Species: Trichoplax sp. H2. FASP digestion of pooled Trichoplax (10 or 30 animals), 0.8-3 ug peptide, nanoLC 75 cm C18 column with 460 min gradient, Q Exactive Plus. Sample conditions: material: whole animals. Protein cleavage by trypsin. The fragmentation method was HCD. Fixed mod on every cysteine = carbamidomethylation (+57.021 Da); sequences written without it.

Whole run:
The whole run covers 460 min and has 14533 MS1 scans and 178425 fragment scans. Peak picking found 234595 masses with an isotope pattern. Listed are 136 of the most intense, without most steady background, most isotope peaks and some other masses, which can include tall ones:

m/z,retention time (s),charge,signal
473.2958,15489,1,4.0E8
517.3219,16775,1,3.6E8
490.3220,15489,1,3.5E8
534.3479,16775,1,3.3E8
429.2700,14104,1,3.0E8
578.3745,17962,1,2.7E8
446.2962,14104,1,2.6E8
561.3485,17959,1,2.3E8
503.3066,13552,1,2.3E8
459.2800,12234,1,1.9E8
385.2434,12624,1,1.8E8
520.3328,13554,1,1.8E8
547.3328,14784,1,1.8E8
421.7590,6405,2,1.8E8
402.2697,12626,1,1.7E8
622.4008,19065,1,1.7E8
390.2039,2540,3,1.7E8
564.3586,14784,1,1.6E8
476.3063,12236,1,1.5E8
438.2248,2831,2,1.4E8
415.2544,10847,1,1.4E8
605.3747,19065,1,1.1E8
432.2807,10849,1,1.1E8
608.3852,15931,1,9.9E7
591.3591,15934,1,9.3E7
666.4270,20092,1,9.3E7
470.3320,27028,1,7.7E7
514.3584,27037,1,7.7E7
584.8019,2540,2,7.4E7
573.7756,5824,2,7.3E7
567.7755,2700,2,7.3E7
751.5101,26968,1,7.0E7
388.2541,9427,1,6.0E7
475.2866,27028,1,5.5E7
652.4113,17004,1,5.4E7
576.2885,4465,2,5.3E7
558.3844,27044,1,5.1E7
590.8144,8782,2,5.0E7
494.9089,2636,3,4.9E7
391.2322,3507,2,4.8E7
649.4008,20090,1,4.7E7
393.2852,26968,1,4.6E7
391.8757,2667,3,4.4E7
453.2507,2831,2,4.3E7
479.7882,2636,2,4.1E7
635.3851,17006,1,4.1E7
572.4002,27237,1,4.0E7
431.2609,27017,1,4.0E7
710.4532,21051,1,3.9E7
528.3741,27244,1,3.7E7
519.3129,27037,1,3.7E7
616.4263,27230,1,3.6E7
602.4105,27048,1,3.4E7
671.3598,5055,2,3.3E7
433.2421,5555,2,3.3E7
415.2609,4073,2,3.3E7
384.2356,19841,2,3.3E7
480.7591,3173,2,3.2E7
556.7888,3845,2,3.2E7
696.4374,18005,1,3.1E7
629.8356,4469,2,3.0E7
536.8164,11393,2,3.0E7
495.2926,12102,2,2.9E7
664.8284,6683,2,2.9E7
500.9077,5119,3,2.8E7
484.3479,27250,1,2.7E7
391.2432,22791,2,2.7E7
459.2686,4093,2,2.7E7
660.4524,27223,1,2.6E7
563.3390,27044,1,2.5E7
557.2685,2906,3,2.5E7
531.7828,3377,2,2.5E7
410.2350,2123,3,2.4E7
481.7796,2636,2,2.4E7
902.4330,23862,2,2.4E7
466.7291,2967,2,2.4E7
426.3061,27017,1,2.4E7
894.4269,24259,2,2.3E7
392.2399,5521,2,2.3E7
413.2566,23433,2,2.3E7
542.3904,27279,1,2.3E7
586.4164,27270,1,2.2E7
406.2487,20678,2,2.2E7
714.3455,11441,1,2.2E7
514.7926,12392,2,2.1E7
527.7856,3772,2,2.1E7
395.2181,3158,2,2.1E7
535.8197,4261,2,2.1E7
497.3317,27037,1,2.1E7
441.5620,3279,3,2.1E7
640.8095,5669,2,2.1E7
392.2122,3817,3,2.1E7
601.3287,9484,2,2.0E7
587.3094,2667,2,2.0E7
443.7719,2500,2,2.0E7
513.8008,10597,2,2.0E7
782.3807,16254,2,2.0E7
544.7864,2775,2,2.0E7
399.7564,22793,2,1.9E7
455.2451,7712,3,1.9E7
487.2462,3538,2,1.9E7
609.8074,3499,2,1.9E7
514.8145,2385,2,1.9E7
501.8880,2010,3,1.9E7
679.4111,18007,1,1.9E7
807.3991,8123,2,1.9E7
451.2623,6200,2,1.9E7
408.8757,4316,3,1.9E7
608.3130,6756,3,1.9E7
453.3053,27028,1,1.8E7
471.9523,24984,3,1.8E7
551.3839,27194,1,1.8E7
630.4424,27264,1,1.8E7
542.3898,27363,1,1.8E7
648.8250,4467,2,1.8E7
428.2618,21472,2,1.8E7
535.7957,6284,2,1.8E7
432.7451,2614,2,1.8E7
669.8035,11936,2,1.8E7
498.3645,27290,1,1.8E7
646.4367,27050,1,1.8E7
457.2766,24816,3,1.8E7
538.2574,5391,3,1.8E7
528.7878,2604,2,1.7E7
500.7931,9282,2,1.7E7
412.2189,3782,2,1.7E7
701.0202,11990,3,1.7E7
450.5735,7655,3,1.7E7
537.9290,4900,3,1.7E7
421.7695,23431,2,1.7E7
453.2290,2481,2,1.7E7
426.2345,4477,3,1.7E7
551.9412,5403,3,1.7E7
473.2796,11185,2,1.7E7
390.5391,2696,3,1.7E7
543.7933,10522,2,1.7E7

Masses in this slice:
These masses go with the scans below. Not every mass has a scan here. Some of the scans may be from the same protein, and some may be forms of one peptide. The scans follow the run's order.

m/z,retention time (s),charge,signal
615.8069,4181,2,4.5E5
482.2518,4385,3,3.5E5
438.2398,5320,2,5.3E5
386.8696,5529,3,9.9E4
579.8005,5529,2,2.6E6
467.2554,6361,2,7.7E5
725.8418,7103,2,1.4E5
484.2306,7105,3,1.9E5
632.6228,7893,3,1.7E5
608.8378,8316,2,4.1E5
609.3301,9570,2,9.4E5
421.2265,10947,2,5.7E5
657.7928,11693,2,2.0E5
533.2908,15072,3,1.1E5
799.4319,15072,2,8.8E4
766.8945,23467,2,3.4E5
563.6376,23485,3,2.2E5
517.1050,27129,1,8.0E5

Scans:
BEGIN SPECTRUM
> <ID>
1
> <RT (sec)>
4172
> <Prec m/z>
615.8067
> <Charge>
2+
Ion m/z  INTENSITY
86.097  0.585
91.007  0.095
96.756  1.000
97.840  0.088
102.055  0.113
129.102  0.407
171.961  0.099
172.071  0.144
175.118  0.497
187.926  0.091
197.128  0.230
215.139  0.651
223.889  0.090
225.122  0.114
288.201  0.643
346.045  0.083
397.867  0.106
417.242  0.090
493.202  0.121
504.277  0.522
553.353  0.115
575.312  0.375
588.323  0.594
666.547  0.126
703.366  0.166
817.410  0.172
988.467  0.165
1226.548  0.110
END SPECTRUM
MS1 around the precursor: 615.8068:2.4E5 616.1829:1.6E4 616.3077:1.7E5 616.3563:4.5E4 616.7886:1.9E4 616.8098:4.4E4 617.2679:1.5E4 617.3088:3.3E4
Assignment: ELGNNQASELR [0.99]
Protein: DSBA-like thioredoxin domain-containing protein (TRIADDRAFT_63921, B3RTU8, Trichoplax adhaerens)
Marked peaks:
| m/z | ion |
|---|---|
| 215.139 | a2 |
| 288.201 | y2 |
| 86.097 | immonium L/I |
| 504.277 | y4 |
| 175.118 | y1 |
| 575.312 | y5 |
| 817.410 | y7 |
| 703.366 | y6 |
| 988.467 | y9 |
| 172.071 | int GN |
| 225.122 | b2-H2O |
| 102.055 | a1 |
| 417.242 | y3 |

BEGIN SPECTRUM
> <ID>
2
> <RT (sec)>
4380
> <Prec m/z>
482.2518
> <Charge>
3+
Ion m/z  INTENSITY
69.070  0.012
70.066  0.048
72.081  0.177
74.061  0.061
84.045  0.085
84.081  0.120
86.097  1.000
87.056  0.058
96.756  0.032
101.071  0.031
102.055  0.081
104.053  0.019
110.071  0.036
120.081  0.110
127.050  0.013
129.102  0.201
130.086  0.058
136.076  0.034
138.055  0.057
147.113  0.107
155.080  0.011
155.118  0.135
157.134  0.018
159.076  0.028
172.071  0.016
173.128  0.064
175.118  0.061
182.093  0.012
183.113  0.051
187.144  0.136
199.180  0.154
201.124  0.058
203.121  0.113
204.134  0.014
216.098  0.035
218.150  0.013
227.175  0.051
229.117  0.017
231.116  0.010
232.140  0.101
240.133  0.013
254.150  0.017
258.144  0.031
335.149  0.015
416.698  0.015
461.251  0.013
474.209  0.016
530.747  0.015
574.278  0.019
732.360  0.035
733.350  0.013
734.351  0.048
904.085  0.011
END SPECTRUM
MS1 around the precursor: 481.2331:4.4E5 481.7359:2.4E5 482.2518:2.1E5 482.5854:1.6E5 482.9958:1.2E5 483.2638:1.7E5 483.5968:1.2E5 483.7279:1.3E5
Assignment: LLASIDNNGDREK [0.99]
Protein: DSBA-like thioredoxin domain-containing protein (TRIADDRAFT_63921, B3RTU8, Trichoplax adhaerens)
Marked peaks:
| m/z | ion |
|---|---|
| 86.097 | immonium L/I |
| 129.102 | y1-H2O |
| 199.180 | a2 |
| 84.081 | immonium K-NH3 |
| 147.113 | y1 |
| 84.045 | immonium E-H2O |
| 102.055 | immonium E |
| 173.128 | int SI-CO |
| 74.061 | y1^2+ |
| 201.124 | int SI |
| 130.086 | y1-NH3 |
| 87.056 | immonium N |
| 227.175 | b2 |
| 183.113 | int SI-H2O |
| 258.144 | y2-H2O |
| 159.076 | int AS |
| 574.278 | y10^2+ |
| 229.117 | int ID |
| 474.209 | y8^2+ |
| 172.071 | int NG |
| 416.698 | y7^2+ |
| 530.747 | y9^2+ |

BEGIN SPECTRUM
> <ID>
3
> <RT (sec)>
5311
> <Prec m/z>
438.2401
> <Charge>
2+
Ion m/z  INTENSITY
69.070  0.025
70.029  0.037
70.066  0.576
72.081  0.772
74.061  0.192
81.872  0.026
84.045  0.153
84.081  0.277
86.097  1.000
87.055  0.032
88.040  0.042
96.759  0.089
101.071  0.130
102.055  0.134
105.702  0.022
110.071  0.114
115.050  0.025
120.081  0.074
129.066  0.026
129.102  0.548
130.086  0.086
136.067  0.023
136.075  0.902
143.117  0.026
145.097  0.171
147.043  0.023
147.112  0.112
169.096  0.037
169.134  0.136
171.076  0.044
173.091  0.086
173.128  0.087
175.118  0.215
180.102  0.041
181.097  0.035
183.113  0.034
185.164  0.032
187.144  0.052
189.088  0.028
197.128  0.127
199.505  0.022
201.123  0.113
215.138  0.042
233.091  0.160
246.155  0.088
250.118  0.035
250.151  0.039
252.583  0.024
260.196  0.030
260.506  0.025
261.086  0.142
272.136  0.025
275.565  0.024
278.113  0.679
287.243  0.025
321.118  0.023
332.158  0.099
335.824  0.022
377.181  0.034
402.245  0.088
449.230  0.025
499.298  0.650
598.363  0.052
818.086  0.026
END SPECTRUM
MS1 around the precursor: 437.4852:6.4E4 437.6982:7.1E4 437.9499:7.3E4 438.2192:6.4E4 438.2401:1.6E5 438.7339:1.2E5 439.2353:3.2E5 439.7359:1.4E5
Assignment: YNVPINR [0.80]
Protein: DSBA-like thioredoxin domain-containing protein (TRIADDRAFT_63921, B3RTU8, Trichoplax adhaerens), if the peptide is right
Marked peaks:
| m/z | ion |
|---|---|
| 86.097 | immonium L/I |
| 136.075 | immonium Y |
| 72.081 | immonium V |
| 278.113 | b2 |
| 499.298 | y4 |
| 70.066 | immonium P |
| 175.118 | y1 |
| 261.086 | b2-NH3 |
| 169.134 | int VP-CO |
| 197.128 | int VP |
| 402.245 | y3 |
| 598.363 | y5 |
| 250.151 | y4^2+ |
| 250.118 | a2 |
| 377.181 | b3 |
| 87.055 | immonium N |
| 272.136 | y2-NH3 |

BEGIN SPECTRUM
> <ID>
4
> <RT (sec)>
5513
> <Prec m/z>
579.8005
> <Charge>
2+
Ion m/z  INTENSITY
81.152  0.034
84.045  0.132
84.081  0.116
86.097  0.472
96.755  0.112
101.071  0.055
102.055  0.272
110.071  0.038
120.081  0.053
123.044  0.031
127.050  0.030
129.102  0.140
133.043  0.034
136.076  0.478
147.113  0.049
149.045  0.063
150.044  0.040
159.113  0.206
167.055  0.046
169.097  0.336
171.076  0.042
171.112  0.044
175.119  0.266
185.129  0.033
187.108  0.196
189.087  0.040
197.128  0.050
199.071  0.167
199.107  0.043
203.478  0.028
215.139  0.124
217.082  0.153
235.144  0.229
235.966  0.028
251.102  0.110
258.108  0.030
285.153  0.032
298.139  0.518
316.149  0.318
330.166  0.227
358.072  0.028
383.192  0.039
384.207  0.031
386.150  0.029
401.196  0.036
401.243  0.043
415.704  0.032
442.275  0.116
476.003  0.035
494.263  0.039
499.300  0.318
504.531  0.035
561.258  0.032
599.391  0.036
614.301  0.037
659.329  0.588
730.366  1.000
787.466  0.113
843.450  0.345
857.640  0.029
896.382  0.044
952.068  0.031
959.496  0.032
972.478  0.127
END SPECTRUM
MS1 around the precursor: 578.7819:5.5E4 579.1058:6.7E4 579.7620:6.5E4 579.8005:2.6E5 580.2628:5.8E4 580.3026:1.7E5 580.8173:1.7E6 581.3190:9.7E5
Assignment: VSEIACGPAVR [0.99]
Protein: Methyltransferase domain-containing protein (TRIADDRAFT_56139, B3RXA4, Trichoplax adhaerens)
Marked peaks:
| m/z | ion |
|---|---|
| 730.366 | y7 |
| 659.329 | y6 |
| 298.139 | b3-H2O |
| 86.097 | immonium L/I |
| 843.450 | y8 |
| 169.097 | b2-H2O |
| 316.149 | b3 |
| 499.300 | y5 |
| 102.055 | immonium E |
| 175.119 | y1 |
| 330.166 | y6^2+ |
| 159.113 | a2 |
| 187.108 | b2 |
| 199.071 | int SE-H2O |
| 217.082 | int SE |
| 84.045 | immonium E-H2O |
| 442.275 | y4 |
| 171.112 | int AV |
| 189.087 | int SE-CO |
| 133.043 | immonium C(cam) |
| 185.129 | int IA |
| 386.150 | int ACGP |

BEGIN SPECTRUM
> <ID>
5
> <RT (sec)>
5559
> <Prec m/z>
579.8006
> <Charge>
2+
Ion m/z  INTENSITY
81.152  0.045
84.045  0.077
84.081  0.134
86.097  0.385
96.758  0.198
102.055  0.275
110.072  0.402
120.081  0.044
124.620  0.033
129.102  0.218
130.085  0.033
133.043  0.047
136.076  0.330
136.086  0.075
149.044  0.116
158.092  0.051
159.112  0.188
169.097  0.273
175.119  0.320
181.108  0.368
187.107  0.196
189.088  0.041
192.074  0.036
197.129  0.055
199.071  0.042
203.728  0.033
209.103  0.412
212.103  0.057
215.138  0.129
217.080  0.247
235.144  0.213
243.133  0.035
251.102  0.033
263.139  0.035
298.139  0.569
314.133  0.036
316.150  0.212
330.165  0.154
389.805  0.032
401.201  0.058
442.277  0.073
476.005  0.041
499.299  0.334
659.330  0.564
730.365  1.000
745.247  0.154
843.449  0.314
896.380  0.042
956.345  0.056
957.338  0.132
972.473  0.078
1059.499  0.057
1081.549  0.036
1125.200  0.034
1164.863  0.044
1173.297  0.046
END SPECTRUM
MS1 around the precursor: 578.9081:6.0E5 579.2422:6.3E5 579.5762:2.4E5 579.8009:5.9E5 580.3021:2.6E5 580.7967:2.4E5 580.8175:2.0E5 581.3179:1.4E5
Same precursor as scan 4. The peaks in common include scan 4's b3, y1, y4, y5, y6, y6^2+, y7 and y8.
Assignment: VSEIACGPAVR [0.99]
Protein: Methyltransferase domain-containing protein (TRIADDRAFT_56139, B3RXA4, Trichoplax adhaerens)
Marked peaks:
| m/z | ion |
|---|---|
| 730.365 | y7 |
| 298.139 | b3-H2O |
| 659.330 | y6 |
| 86.097 | immonium L/I |
| 499.299 | y5 |
| 175.119 | y1 |
| 843.449 | y8 |
| 102.055 | immonium E |
| 169.097 | b2-H2O |
| 217.080 | int SE |
| 316.150 | b3 |
| 187.107 | b2 |
| 159.112 | a2 |
| 330.165 | y6^2+ |
| 215.138 | int EI-CO |
| 84.045 | immonium E-H2O |
| 442.277 | y4 |
| 401.201 | int SEIA |
| 158.092 | y1-NH3 |
| 133.043 | immonium C(cam) |
| 199.071 | int SE-H2O |
| 189.088 | int SE-CO |
| 243.133 | int EI |

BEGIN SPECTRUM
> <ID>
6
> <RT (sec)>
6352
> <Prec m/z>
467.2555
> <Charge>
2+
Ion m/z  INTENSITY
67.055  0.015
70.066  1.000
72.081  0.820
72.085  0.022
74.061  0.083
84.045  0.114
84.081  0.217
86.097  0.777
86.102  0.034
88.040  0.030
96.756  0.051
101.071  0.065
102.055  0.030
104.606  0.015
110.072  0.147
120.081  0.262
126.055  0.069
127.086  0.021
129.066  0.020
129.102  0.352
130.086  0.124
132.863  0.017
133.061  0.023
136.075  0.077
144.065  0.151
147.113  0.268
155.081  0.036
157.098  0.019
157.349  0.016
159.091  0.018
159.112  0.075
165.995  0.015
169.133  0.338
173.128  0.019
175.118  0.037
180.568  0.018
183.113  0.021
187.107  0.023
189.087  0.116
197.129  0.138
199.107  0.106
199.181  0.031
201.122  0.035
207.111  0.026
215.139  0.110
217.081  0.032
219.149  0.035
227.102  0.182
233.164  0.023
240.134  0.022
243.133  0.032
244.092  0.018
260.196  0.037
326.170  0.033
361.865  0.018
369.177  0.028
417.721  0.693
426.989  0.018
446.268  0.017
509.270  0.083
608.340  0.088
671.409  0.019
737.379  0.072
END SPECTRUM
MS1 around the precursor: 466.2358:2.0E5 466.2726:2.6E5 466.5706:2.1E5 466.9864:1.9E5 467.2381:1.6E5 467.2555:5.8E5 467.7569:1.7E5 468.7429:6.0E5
Assignment: VPEVSFQK [0.95]
Protein: Methyltransferase domain-containing protein (TRIADDRAFT_56139, B3RXA4, Trichoplax adhaerens)
Marked peaks:
| m/z | ion |
|---|---|
| 70.066 | immonium P |
| 72.081 | immonium V |
| 417.721 | y7^2+ |
| 129.102 | y1-H2O |
| 169.133 | a2 |
| 147.113 | y1 |
| 120.081 | immonium F |
| 84.081 | immonium K-NH3 |
| 227.102 | int PE |
| 197.129 | b2 |
| 130.086 | y1-NH3 |
| 84.045 | immonium E-H2O |
| 199.107 | int PE-CO |
| 608.340 | y5 |
| 509.270 | y4 |
| 159.112 | int VS-CO |
| 737.379 | y6 |
| 101.071 | immonium Q |
| 326.170 | b3 |
| 102.055 | immonium E |
| 187.107 | int VS |

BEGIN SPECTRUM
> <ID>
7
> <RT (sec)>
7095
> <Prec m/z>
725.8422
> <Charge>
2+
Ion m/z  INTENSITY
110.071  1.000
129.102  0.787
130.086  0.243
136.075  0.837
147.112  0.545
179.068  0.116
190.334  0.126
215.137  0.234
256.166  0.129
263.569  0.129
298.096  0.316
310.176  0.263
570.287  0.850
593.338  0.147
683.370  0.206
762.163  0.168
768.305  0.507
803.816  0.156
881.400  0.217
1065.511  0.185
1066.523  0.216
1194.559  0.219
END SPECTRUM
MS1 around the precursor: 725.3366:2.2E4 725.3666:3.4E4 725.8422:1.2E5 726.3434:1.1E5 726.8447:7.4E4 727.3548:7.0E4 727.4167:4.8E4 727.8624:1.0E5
Assignment: HCQINDLPYYK [0.99]
Protein: Methyltransferase domain-containing protein (TRIADDRAFT_56139, B3RXA4, Trichoplax adhaerens)
Marked peaks:
| m/z | ion |
|---|---|
| 110.071 | immonium H |
| 570.287 | y4 |
| 136.075 | immonium Y |
| 129.102 | y1-H2O |
| 147.112 | y1 |
| 768.305 | b6 |
| 298.096 | b2 |
| 310.176 | y2 |
| 130.086 | y1-NH3 |
| 881.400 | b7 |
| 683.370 | y5 |

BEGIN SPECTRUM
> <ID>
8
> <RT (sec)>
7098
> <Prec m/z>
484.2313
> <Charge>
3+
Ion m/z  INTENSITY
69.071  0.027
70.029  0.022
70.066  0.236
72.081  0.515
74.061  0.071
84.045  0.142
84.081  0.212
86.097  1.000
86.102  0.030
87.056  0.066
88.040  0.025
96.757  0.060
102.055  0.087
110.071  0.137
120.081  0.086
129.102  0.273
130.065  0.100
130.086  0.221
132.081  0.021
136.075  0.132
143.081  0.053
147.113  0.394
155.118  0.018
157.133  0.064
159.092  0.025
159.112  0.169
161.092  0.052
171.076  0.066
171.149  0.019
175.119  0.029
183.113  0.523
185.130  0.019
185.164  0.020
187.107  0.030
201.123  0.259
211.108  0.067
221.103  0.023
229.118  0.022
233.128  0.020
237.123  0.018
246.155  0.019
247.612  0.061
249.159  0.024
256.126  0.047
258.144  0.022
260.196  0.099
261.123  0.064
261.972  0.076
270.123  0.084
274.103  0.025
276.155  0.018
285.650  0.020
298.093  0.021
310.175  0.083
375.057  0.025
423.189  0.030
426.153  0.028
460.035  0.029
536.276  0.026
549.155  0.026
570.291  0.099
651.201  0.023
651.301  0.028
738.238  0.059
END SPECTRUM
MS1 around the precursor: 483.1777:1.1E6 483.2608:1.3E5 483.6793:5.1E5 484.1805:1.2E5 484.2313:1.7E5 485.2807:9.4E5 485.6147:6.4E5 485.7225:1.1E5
Same neutral mass as scan 7, in a different charge state and at about the same time. Recurring here: scan 7's b2, y1, y2 and y4.
Assignment: HCQINDLPYYK [0.99]
Protein: Methyltransferase domain-containing protein (TRIADDRAFT_56139, B3RXA4, Trichoplax adhaerens)
Marked peaks:
| m/z | ion |
|---|---|
| 86.097 | immonium L/I |
| 147.113 | y1 |
| 129.102 | y1-H2O |
| 201.123 | int DL-CO |
| 70.066 | immonium P |
| 130.086 | y1-NH3 |
| 84.081 | immonium K-NH3 |
| 84.045 | immonium Q-NH3 |
| 110.071 | immonium H |
| 136.075 | immonium Y |
| 570.291 | y4 |
| 270.123 | b4^2+ |
| 310.175 | y2 |
| 74.061 | y1^2+ |
| 87.056 | immonium N |
| 261.123 | int PY |
| 426.153 | b3 |
| 88.040 | immonium D |
| 229.118 | int DL |
| 298.093 | b2 |
| 233.128 | int PY-CO |
| 285.650 | y4^2+ |
| 237.123 | y3^2+ |

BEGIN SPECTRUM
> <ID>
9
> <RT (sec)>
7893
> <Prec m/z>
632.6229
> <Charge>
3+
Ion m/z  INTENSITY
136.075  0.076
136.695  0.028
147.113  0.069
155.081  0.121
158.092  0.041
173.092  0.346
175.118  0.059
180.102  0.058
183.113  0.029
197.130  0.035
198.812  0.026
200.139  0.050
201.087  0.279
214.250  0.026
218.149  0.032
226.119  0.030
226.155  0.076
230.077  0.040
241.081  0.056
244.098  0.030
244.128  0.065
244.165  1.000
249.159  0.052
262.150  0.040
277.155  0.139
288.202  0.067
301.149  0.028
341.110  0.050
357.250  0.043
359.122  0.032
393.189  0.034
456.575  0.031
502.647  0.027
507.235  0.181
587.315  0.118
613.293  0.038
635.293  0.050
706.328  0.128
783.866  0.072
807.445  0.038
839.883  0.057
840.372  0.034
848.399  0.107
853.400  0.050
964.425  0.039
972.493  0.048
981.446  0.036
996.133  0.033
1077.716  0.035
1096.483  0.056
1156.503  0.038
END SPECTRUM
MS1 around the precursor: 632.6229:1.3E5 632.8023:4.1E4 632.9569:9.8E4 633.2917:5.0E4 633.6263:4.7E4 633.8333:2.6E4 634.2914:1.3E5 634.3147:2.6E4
Assignment: AEEDNIKDQFAQNMSR [0.99]
Protein: DSBA-like thioredoxin domain-containing protein (TRIADDRAFT_63921, B3RTU8, Trichoplax adhaerens)
Marked peaks:
| m/z | ion |
|---|---|
| 173.092 | a2 |
| 201.087 | b2 |
| 507.235 | y4 |
| 706.328 | y6 |
| 848.399 | y14^2+ |
| 783.866 | y13^2+ |
| 175.118 | y1 |
| 839.883 | y14-NH3^2+ |
| 1096.483 | y9 |
| 341.110 | int EDN-H2O |
| 635.293 | y5 |
| 853.400 | y7 |
| 158.092 | y1-NH3 |
| 262.150 | y2 |
| 964.425 | y8-NH3 |
| 981.446 | y8 |
| 393.189 | y3 |
| 359.122 | int EDN |

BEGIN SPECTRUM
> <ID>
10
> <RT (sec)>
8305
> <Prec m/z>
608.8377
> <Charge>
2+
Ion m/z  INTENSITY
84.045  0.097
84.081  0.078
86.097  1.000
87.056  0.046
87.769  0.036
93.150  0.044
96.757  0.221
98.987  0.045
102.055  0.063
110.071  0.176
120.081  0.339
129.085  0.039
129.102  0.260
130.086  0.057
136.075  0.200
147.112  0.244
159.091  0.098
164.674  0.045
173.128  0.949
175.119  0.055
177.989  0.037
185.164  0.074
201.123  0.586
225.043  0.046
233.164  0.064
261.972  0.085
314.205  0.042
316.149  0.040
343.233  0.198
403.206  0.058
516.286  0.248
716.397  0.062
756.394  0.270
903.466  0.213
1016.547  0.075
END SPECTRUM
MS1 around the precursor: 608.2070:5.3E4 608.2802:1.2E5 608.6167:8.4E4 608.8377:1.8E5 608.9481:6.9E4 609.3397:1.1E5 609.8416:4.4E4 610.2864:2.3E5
Assignment: SIIFNGNQPVK [0.99]
Protein: Methyltransferase domain-containing protein (TRIADDRAFT_56139, B3RXA4, Trichoplax adhaerens)
Marked peaks:
| m/z | ion |
|---|---|
| 86.097 | immonium L/I |
| 173.128 | a2 |
| 201.123 | b2 |
| 120.081 | immonium F |
| 756.394 | y7 |
| 129.102 | y1-H2O |
| 147.112 | y1 |
| 903.466 | y8 |
| 343.233 | y3 |
| 84.045 | immonium Q-NH3 |
| 84.081 | immonium K-NH3 |
| 1016.547 | y9 |
| 130.086 | y1-NH3 |
| 87.056 | immonium N |
| 314.205 | b3 |

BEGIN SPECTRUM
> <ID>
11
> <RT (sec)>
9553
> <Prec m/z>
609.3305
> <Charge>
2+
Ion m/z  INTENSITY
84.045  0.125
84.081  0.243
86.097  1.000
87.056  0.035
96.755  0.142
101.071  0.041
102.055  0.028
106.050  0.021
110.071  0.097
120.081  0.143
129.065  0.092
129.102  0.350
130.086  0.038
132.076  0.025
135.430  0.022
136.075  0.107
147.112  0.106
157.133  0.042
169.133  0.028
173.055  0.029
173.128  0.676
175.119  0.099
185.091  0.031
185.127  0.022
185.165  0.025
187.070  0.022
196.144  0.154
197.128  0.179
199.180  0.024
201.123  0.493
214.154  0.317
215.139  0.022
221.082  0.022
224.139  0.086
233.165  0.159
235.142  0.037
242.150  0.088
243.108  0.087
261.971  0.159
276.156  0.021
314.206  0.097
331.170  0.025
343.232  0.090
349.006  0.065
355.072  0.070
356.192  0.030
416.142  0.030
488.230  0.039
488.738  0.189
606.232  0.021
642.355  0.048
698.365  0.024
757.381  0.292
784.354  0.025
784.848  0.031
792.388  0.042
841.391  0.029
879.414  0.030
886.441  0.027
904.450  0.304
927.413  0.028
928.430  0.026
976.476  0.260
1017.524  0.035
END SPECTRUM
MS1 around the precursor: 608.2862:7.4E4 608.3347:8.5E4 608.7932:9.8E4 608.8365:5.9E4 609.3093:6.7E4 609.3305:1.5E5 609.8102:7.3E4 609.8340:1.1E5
Relative to scan 10, the neutral mass is about 0.99 Da heavier. Shared peaks include that scan's b2, b3, y1 and y3. Moved by the same mass: scan 10's y7 to 757.381, y8 to 904.450, y9 to 1017.524.
Assignment: SIIFN(deam)GNQPVK [0.99]
Protein: Methyltransferase domain-containing protein (TRIADDRAFT_56139, B3RXA4, Trichoplax adhaerens)
Marked peaks:
| m/z | ion |
|---|---|
| 86.097 | immonium L/I |
| 173.128 | a2 |
| 201.123 | b2 |
| 129.102 | y1-H2O |
| 904.450 | y8 |
| 757.381 | y7 |
| 84.081 | immonium K-NH3 |
| 197.128 | int PV |
| 120.081 | immonium F |
| 84.045 | immonium Q-NH3 |
| 147.112 | y1 |
| 314.206 | b3 |
| 343.232 | y3 |
| 243.108 | int NQ |
| 642.355 | y6 |
| 101.071 | immonium Q |
| 130.086 | y1-NH3 |
| 1017.524 | y9 |
| 87.056 | immonium N |
| 173.055 | int N(deam)G |
| 169.133 | int PV-CO |

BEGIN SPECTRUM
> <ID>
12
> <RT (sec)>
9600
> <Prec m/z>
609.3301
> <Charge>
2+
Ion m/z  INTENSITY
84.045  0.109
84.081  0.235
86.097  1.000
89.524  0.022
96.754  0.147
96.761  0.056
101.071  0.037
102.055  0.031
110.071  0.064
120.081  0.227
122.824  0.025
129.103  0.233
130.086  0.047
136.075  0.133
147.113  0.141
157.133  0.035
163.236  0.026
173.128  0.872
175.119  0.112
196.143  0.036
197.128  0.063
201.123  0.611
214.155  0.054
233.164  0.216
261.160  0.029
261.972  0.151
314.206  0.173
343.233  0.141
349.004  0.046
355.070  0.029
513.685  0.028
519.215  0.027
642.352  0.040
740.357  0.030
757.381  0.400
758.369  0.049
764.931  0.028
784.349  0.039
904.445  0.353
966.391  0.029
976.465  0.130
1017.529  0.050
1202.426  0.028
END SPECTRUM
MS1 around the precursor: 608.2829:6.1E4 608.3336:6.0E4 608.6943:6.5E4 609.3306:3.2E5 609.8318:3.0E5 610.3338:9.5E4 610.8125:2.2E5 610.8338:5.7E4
Same precursor as scan 11. Shared peaks include that scan's b2, b3, y1, y3, y6, y7, y8 and y9.
Assignment: SIIFN(deam)GNQPVK [0.98]
Protein: Methyltransferase domain-containing protein (TRIADDRAFT_56139, B3RXA4, Trichoplax adhaerens)
Marked peaks:
| m/z | ion |
|---|---|
| 86.097 | immonium L/I |
| 173.128 | a2 |
| 201.123 | b2 |
| 757.381 | y7 |
| 904.445 | y8 |
| 84.081 | immonium K-NH3 |
| 129.103 | y1-H2O |
| 120.081 | immonium F |
| 233.164 | int IF-CO |
| 314.206 | b3 |
| 343.233 | y3 |
| 147.113 | y1 |
| 84.045 | immonium Q-NH3 |
| 197.128 | int PV |
| 1017.529 | y9 |
| 130.086 | y1-NH3 |
| 642.352 | y6 |
| 101.071 | immonium Q |
| 740.357 | y7-NH3 |
| 261.160 | int IF |

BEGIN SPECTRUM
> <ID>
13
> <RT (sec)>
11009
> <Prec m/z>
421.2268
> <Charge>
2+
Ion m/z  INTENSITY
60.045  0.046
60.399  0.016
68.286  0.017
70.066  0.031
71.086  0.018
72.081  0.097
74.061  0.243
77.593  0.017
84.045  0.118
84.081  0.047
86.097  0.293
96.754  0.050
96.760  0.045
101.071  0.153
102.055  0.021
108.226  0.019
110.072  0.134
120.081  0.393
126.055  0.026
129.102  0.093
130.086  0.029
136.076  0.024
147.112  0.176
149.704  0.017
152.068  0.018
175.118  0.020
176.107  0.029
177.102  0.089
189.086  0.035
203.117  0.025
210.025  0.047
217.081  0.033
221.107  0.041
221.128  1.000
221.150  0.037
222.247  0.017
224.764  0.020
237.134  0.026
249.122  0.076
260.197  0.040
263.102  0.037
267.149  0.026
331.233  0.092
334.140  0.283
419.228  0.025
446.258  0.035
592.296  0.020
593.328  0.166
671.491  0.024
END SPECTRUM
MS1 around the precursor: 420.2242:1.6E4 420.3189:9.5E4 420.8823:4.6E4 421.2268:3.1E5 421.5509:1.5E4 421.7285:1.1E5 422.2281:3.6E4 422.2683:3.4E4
Assignment: TFFDAIK [0.85]
Protein: Methyltransferase domain-containing protein (TRIADDRAFT_56139, B3RXA4, Trichoplax adhaerens)
Marked peaks:
| m/z | ion |
|---|---|
| 221.128 | a2 |
| 120.081 | immonium F |
| 86.097 | immonium L/I |
| 334.140 | int FDA |
| 74.061 | a1 |
| 147.112 | y1 |
| 593.328 | y5 |
| 129.102 | y1-H2O |
| 331.233 | y3 |
| 249.122 | b2 |
| 84.081 | immonium K-NH3 |
| 260.197 | y2 |
| 263.102 | int FD |
| 446.258 | y4 |
| 130.086 | y1-NH3 |

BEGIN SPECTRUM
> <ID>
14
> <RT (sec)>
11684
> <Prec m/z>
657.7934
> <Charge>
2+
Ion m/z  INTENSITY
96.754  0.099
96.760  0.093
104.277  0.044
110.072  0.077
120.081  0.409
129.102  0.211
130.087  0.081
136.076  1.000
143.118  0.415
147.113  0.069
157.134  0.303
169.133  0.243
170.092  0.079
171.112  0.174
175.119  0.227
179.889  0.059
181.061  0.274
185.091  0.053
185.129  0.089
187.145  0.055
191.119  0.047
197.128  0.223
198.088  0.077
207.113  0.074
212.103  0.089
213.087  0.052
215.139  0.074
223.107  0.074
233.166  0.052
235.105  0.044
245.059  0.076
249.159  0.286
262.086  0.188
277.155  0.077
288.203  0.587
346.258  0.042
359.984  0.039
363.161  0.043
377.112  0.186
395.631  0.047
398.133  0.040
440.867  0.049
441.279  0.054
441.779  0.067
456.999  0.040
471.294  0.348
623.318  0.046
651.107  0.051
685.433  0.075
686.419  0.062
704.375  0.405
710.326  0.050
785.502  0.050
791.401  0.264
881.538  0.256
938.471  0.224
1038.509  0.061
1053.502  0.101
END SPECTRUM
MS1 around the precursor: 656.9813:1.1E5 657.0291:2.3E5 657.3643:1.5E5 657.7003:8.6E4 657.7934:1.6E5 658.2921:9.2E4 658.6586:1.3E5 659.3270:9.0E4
Assignment: NM(ox)DFSPGFDIR [0.99]
Protein: Methyltransferase domain-containing protein (TRIADDRAFT_56139, B3RXA4, Trichoplax adhaerens)
Marked peaks:
| m/z | ion |
|---|---|
| 288.203 | y2 |
| 120.081 | immonium F |
| 704.375 | y6 |
| 791.401 | y7 |
| 175.119 | y1 |
| 938.471 | y8 |
| 262.086 | b2 |
| 377.112 | b3 |
| 1053.502 | y9 |
| 198.088 | b2-CH4SO |
| 245.059 | b2-NH3 |

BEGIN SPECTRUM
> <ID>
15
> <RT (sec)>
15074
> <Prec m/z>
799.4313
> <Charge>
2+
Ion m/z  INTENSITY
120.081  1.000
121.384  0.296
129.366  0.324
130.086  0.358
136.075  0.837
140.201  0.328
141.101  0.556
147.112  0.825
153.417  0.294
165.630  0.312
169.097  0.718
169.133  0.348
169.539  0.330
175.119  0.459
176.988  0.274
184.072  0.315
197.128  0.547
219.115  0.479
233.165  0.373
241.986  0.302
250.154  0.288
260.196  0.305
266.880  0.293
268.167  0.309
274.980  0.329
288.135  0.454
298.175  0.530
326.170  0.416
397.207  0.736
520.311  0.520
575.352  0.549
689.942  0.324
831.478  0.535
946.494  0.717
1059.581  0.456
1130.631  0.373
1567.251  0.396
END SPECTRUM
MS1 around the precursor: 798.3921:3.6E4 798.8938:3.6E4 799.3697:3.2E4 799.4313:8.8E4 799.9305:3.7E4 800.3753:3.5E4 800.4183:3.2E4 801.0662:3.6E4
Assignment: APVEAALDAANPAFLK [0.99]
Protein: DSBA-like thioredoxin domain-containing protein (TRIADDRAFT_63921, B3RTU8, Trichoplax adhaerens)
Marked peaks:
| m/z | ion |
|---|---|
| 120.081 | immonium F |
| 147.112 | y1 |
| 397.207 | b4 |
| 169.097 | b2 |
| 946.494 | y9 |
| 141.101 | a2 |
| 575.352 | y5 |
| 197.128 | int PV |
| 831.478 | y8 |
| 1059.581 | y10 |
| 326.170 | int PVE |
| 1130.631 | y11 |
| 130.086 | y1-NH3 |
| 169.133 | int PV-CO |
| 268.167 | b3 |
| 260.196 | y2 |
| 250.154 | b3-H2O |

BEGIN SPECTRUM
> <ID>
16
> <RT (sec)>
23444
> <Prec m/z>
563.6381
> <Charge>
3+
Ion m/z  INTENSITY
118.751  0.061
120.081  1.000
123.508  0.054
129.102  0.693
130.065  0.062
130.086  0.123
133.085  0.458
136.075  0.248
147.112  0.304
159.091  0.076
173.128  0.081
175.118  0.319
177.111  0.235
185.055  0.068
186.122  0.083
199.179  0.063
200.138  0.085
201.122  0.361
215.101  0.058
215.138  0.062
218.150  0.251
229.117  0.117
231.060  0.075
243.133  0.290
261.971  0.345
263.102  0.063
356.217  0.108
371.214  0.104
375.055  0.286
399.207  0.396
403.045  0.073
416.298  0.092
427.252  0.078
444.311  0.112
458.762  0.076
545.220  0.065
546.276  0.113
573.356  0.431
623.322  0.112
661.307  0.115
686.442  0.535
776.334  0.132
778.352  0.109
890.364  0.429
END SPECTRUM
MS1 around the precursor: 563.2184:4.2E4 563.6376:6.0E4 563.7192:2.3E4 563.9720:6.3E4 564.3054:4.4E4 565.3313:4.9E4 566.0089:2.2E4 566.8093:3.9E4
Assignment: RGNAFDDNLLELLAK [0.99]
Protein: Methyltransferase domain-containing protein (TRIADDRAFT_56139, B3RXA4, Trichoplax adhaerens)
Marked peaks:
| m/z | ion |
|---|---|
| 120.081 | immonium F |
| 129.102 | y1-H2O |
| 686.442 | y6 |
| 573.356 | y5 |
| 890.364 | b8 |
| 399.207 | b4 |
| 201.122 | y2-NH3 |
| 147.112 | y1 |
| 243.133 | int LE |
| 218.150 | y2 |
| 776.334 | b7 |
| 130.086 | y1-NH3 |
| 661.307 | b6 |
| 546.276 | b5 |
| 444.311 | y4 |
| 356.217 | int LLE |
| 371.214 | a4 |
| 200.138 | y2-H2O |
| 427.252 | int ELLA |
| 231.060 | int DD |
| 263.102 | int FD |
| 215.138 | int LE-CO |

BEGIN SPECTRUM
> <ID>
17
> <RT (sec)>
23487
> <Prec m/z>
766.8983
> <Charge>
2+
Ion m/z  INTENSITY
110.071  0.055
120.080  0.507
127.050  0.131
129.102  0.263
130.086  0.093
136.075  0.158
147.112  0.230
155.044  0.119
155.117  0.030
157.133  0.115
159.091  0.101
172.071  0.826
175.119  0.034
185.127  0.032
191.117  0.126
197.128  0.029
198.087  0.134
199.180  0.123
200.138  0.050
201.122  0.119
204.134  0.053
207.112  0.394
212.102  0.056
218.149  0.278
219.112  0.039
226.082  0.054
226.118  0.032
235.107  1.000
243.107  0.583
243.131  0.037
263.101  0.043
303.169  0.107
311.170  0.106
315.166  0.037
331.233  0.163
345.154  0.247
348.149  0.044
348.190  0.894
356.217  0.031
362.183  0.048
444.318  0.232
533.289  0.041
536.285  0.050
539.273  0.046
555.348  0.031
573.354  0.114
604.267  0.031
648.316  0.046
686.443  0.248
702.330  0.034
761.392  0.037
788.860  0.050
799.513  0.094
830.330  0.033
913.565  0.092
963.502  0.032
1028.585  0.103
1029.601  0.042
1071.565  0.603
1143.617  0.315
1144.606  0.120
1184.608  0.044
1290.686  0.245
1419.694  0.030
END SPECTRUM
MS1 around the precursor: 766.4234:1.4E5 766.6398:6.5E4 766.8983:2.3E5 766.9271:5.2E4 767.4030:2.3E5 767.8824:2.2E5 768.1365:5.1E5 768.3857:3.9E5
Against scan 16, the neutral mass is about 156.11 Da lighter. Shared peaks include that scan's y1, y2, y4, y5 and y6.
Assignment: GNAFDDNLLELLAK [0.99]
Protein: Methyltransferase domain-containing protein (TRIADDRAFT_56139, B3RXA4, Trichoplax adhaerens)
Marked peaks:
| m/z | ion |
|---|---|
| 172.071 | b2 |
| 243.107 | b3 |
| 120.080 | immonium F |
| 1143.617 | y10 |
| 218.149 | y2 |
| 129.102 | y1-H2O |
| 686.443 | y6 |
| 1290.686 | y11 |
| 444.318 | y4 |
| 147.112 | y1 |
| 331.233 | y3 |
| 191.117 | int AF-CO |
| 155.044 | b2-NH3 |
| 201.122 | y2-NH3 |
| 157.133 | int LA-CO |
| 573.354 | y5 |
| 1028.585 | y9 |
| 130.086 | y1-NH3 |
| 913.565 | y8 |
| 226.082 | b3-NH3 |
| 200.138 | y2-H2O |
| 263.101 | int FD |
| 219.112 | int AF |
| 243.131 | int LE |
| 830.330 | b8-NH3 |
| 185.127 | int LA |
| 356.217 | int LLE |
| 555.348 | y5-H2O |
Probably co-isolated: SFLIPNVLDSIEGK, 2+, precursor 766.42. Ions: y2 204.134, b2 235.107, b3 348.190, y5 533.289, y6 648.316, y10 1071.565

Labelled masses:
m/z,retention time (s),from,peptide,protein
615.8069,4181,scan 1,ELGNNQASELR,DSBA-like thioredoxin domain-containing protein (B3RTU8)
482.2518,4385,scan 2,LLASIDNNGDREK,DSBA-like thioredoxin domain-containing protein (B3RTU8)
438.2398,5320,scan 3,YNVPINR (uncertain),"DSBA-like thioredoxin domain-containing protein (B3RTU8), if the peptide is right"
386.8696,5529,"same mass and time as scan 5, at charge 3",VSEIACGPAVR,Methyltransferase domain-containing protein (B3RXA4)
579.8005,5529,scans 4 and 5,VSEIACGPAVR,Methyltransferase domain-containing protein (B3RXA4)
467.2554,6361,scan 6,VPEVSFQK,Methyltransferase domain-containing protein (B3RXA4)
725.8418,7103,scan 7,HCQINDLPYYK,Methyltransferase domain-containing protein (B3RXA4)
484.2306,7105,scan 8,HCQINDLPYYK,Methyltransferase domain-containing protein (B3RXA4)
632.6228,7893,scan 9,AEEDNIKDQFAQNMSR,DSBA-like thioredoxin domain-containing protein (B3RTU8)
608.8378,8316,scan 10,SIIFNGNQPVK,Methyltransferase domain-containing protein (B3RXA4)
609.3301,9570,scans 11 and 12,SIIFN(deam)GNQPVK,Methyltransferase domain-containing protein (B3RXA4)
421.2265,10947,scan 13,TFFDAIK,Methyltransferase domain-containing protein (B3RXA4)
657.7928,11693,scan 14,NM(ox)DFSPGFDIR,Methyltransferase domain-containing protein (B3RXA4)
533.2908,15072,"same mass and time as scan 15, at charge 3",APVEAALDAANPAFLK,DSBA-like thioredoxin domain-containing protein (B3RTU8)
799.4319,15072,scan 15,APVEAALDAANPAFLK,DSBA-like thioredoxin domain-containing protein (B3RTU8)
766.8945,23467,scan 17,GNAFDDNLLELLAK,Methyltransferase domain-containing protein (B3RXA4)
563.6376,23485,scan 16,RGNAFDDNLLELLAK,Methyltransferase domain-containing protein (B3RXA4)
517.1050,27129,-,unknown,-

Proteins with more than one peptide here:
- Scans 1, 2, 9 and 15: 4 peptides of DSBA-like thioredoxin domain-containing protein (TRIADDRAFT_63921, B3RTU8, Trichoplax adhaerens). These scans cover residues 97-109, 192-202, 265-280 and 329-344 of its 384 residues. Scan 3 may belong here too.
- Scans 4, 5, 6, 7, 8, 10, 11, 12, 13, 14, 16 and 17: 8 peptides of Methyltransferase domain-containing protein (TRIADDRAFT_56139, B3RXA4, Trichoplax adhaerens). These scans cover residues 44-65, 72-82, 126-132, 145-159, 188-195 and 257-267 of its 378 residues.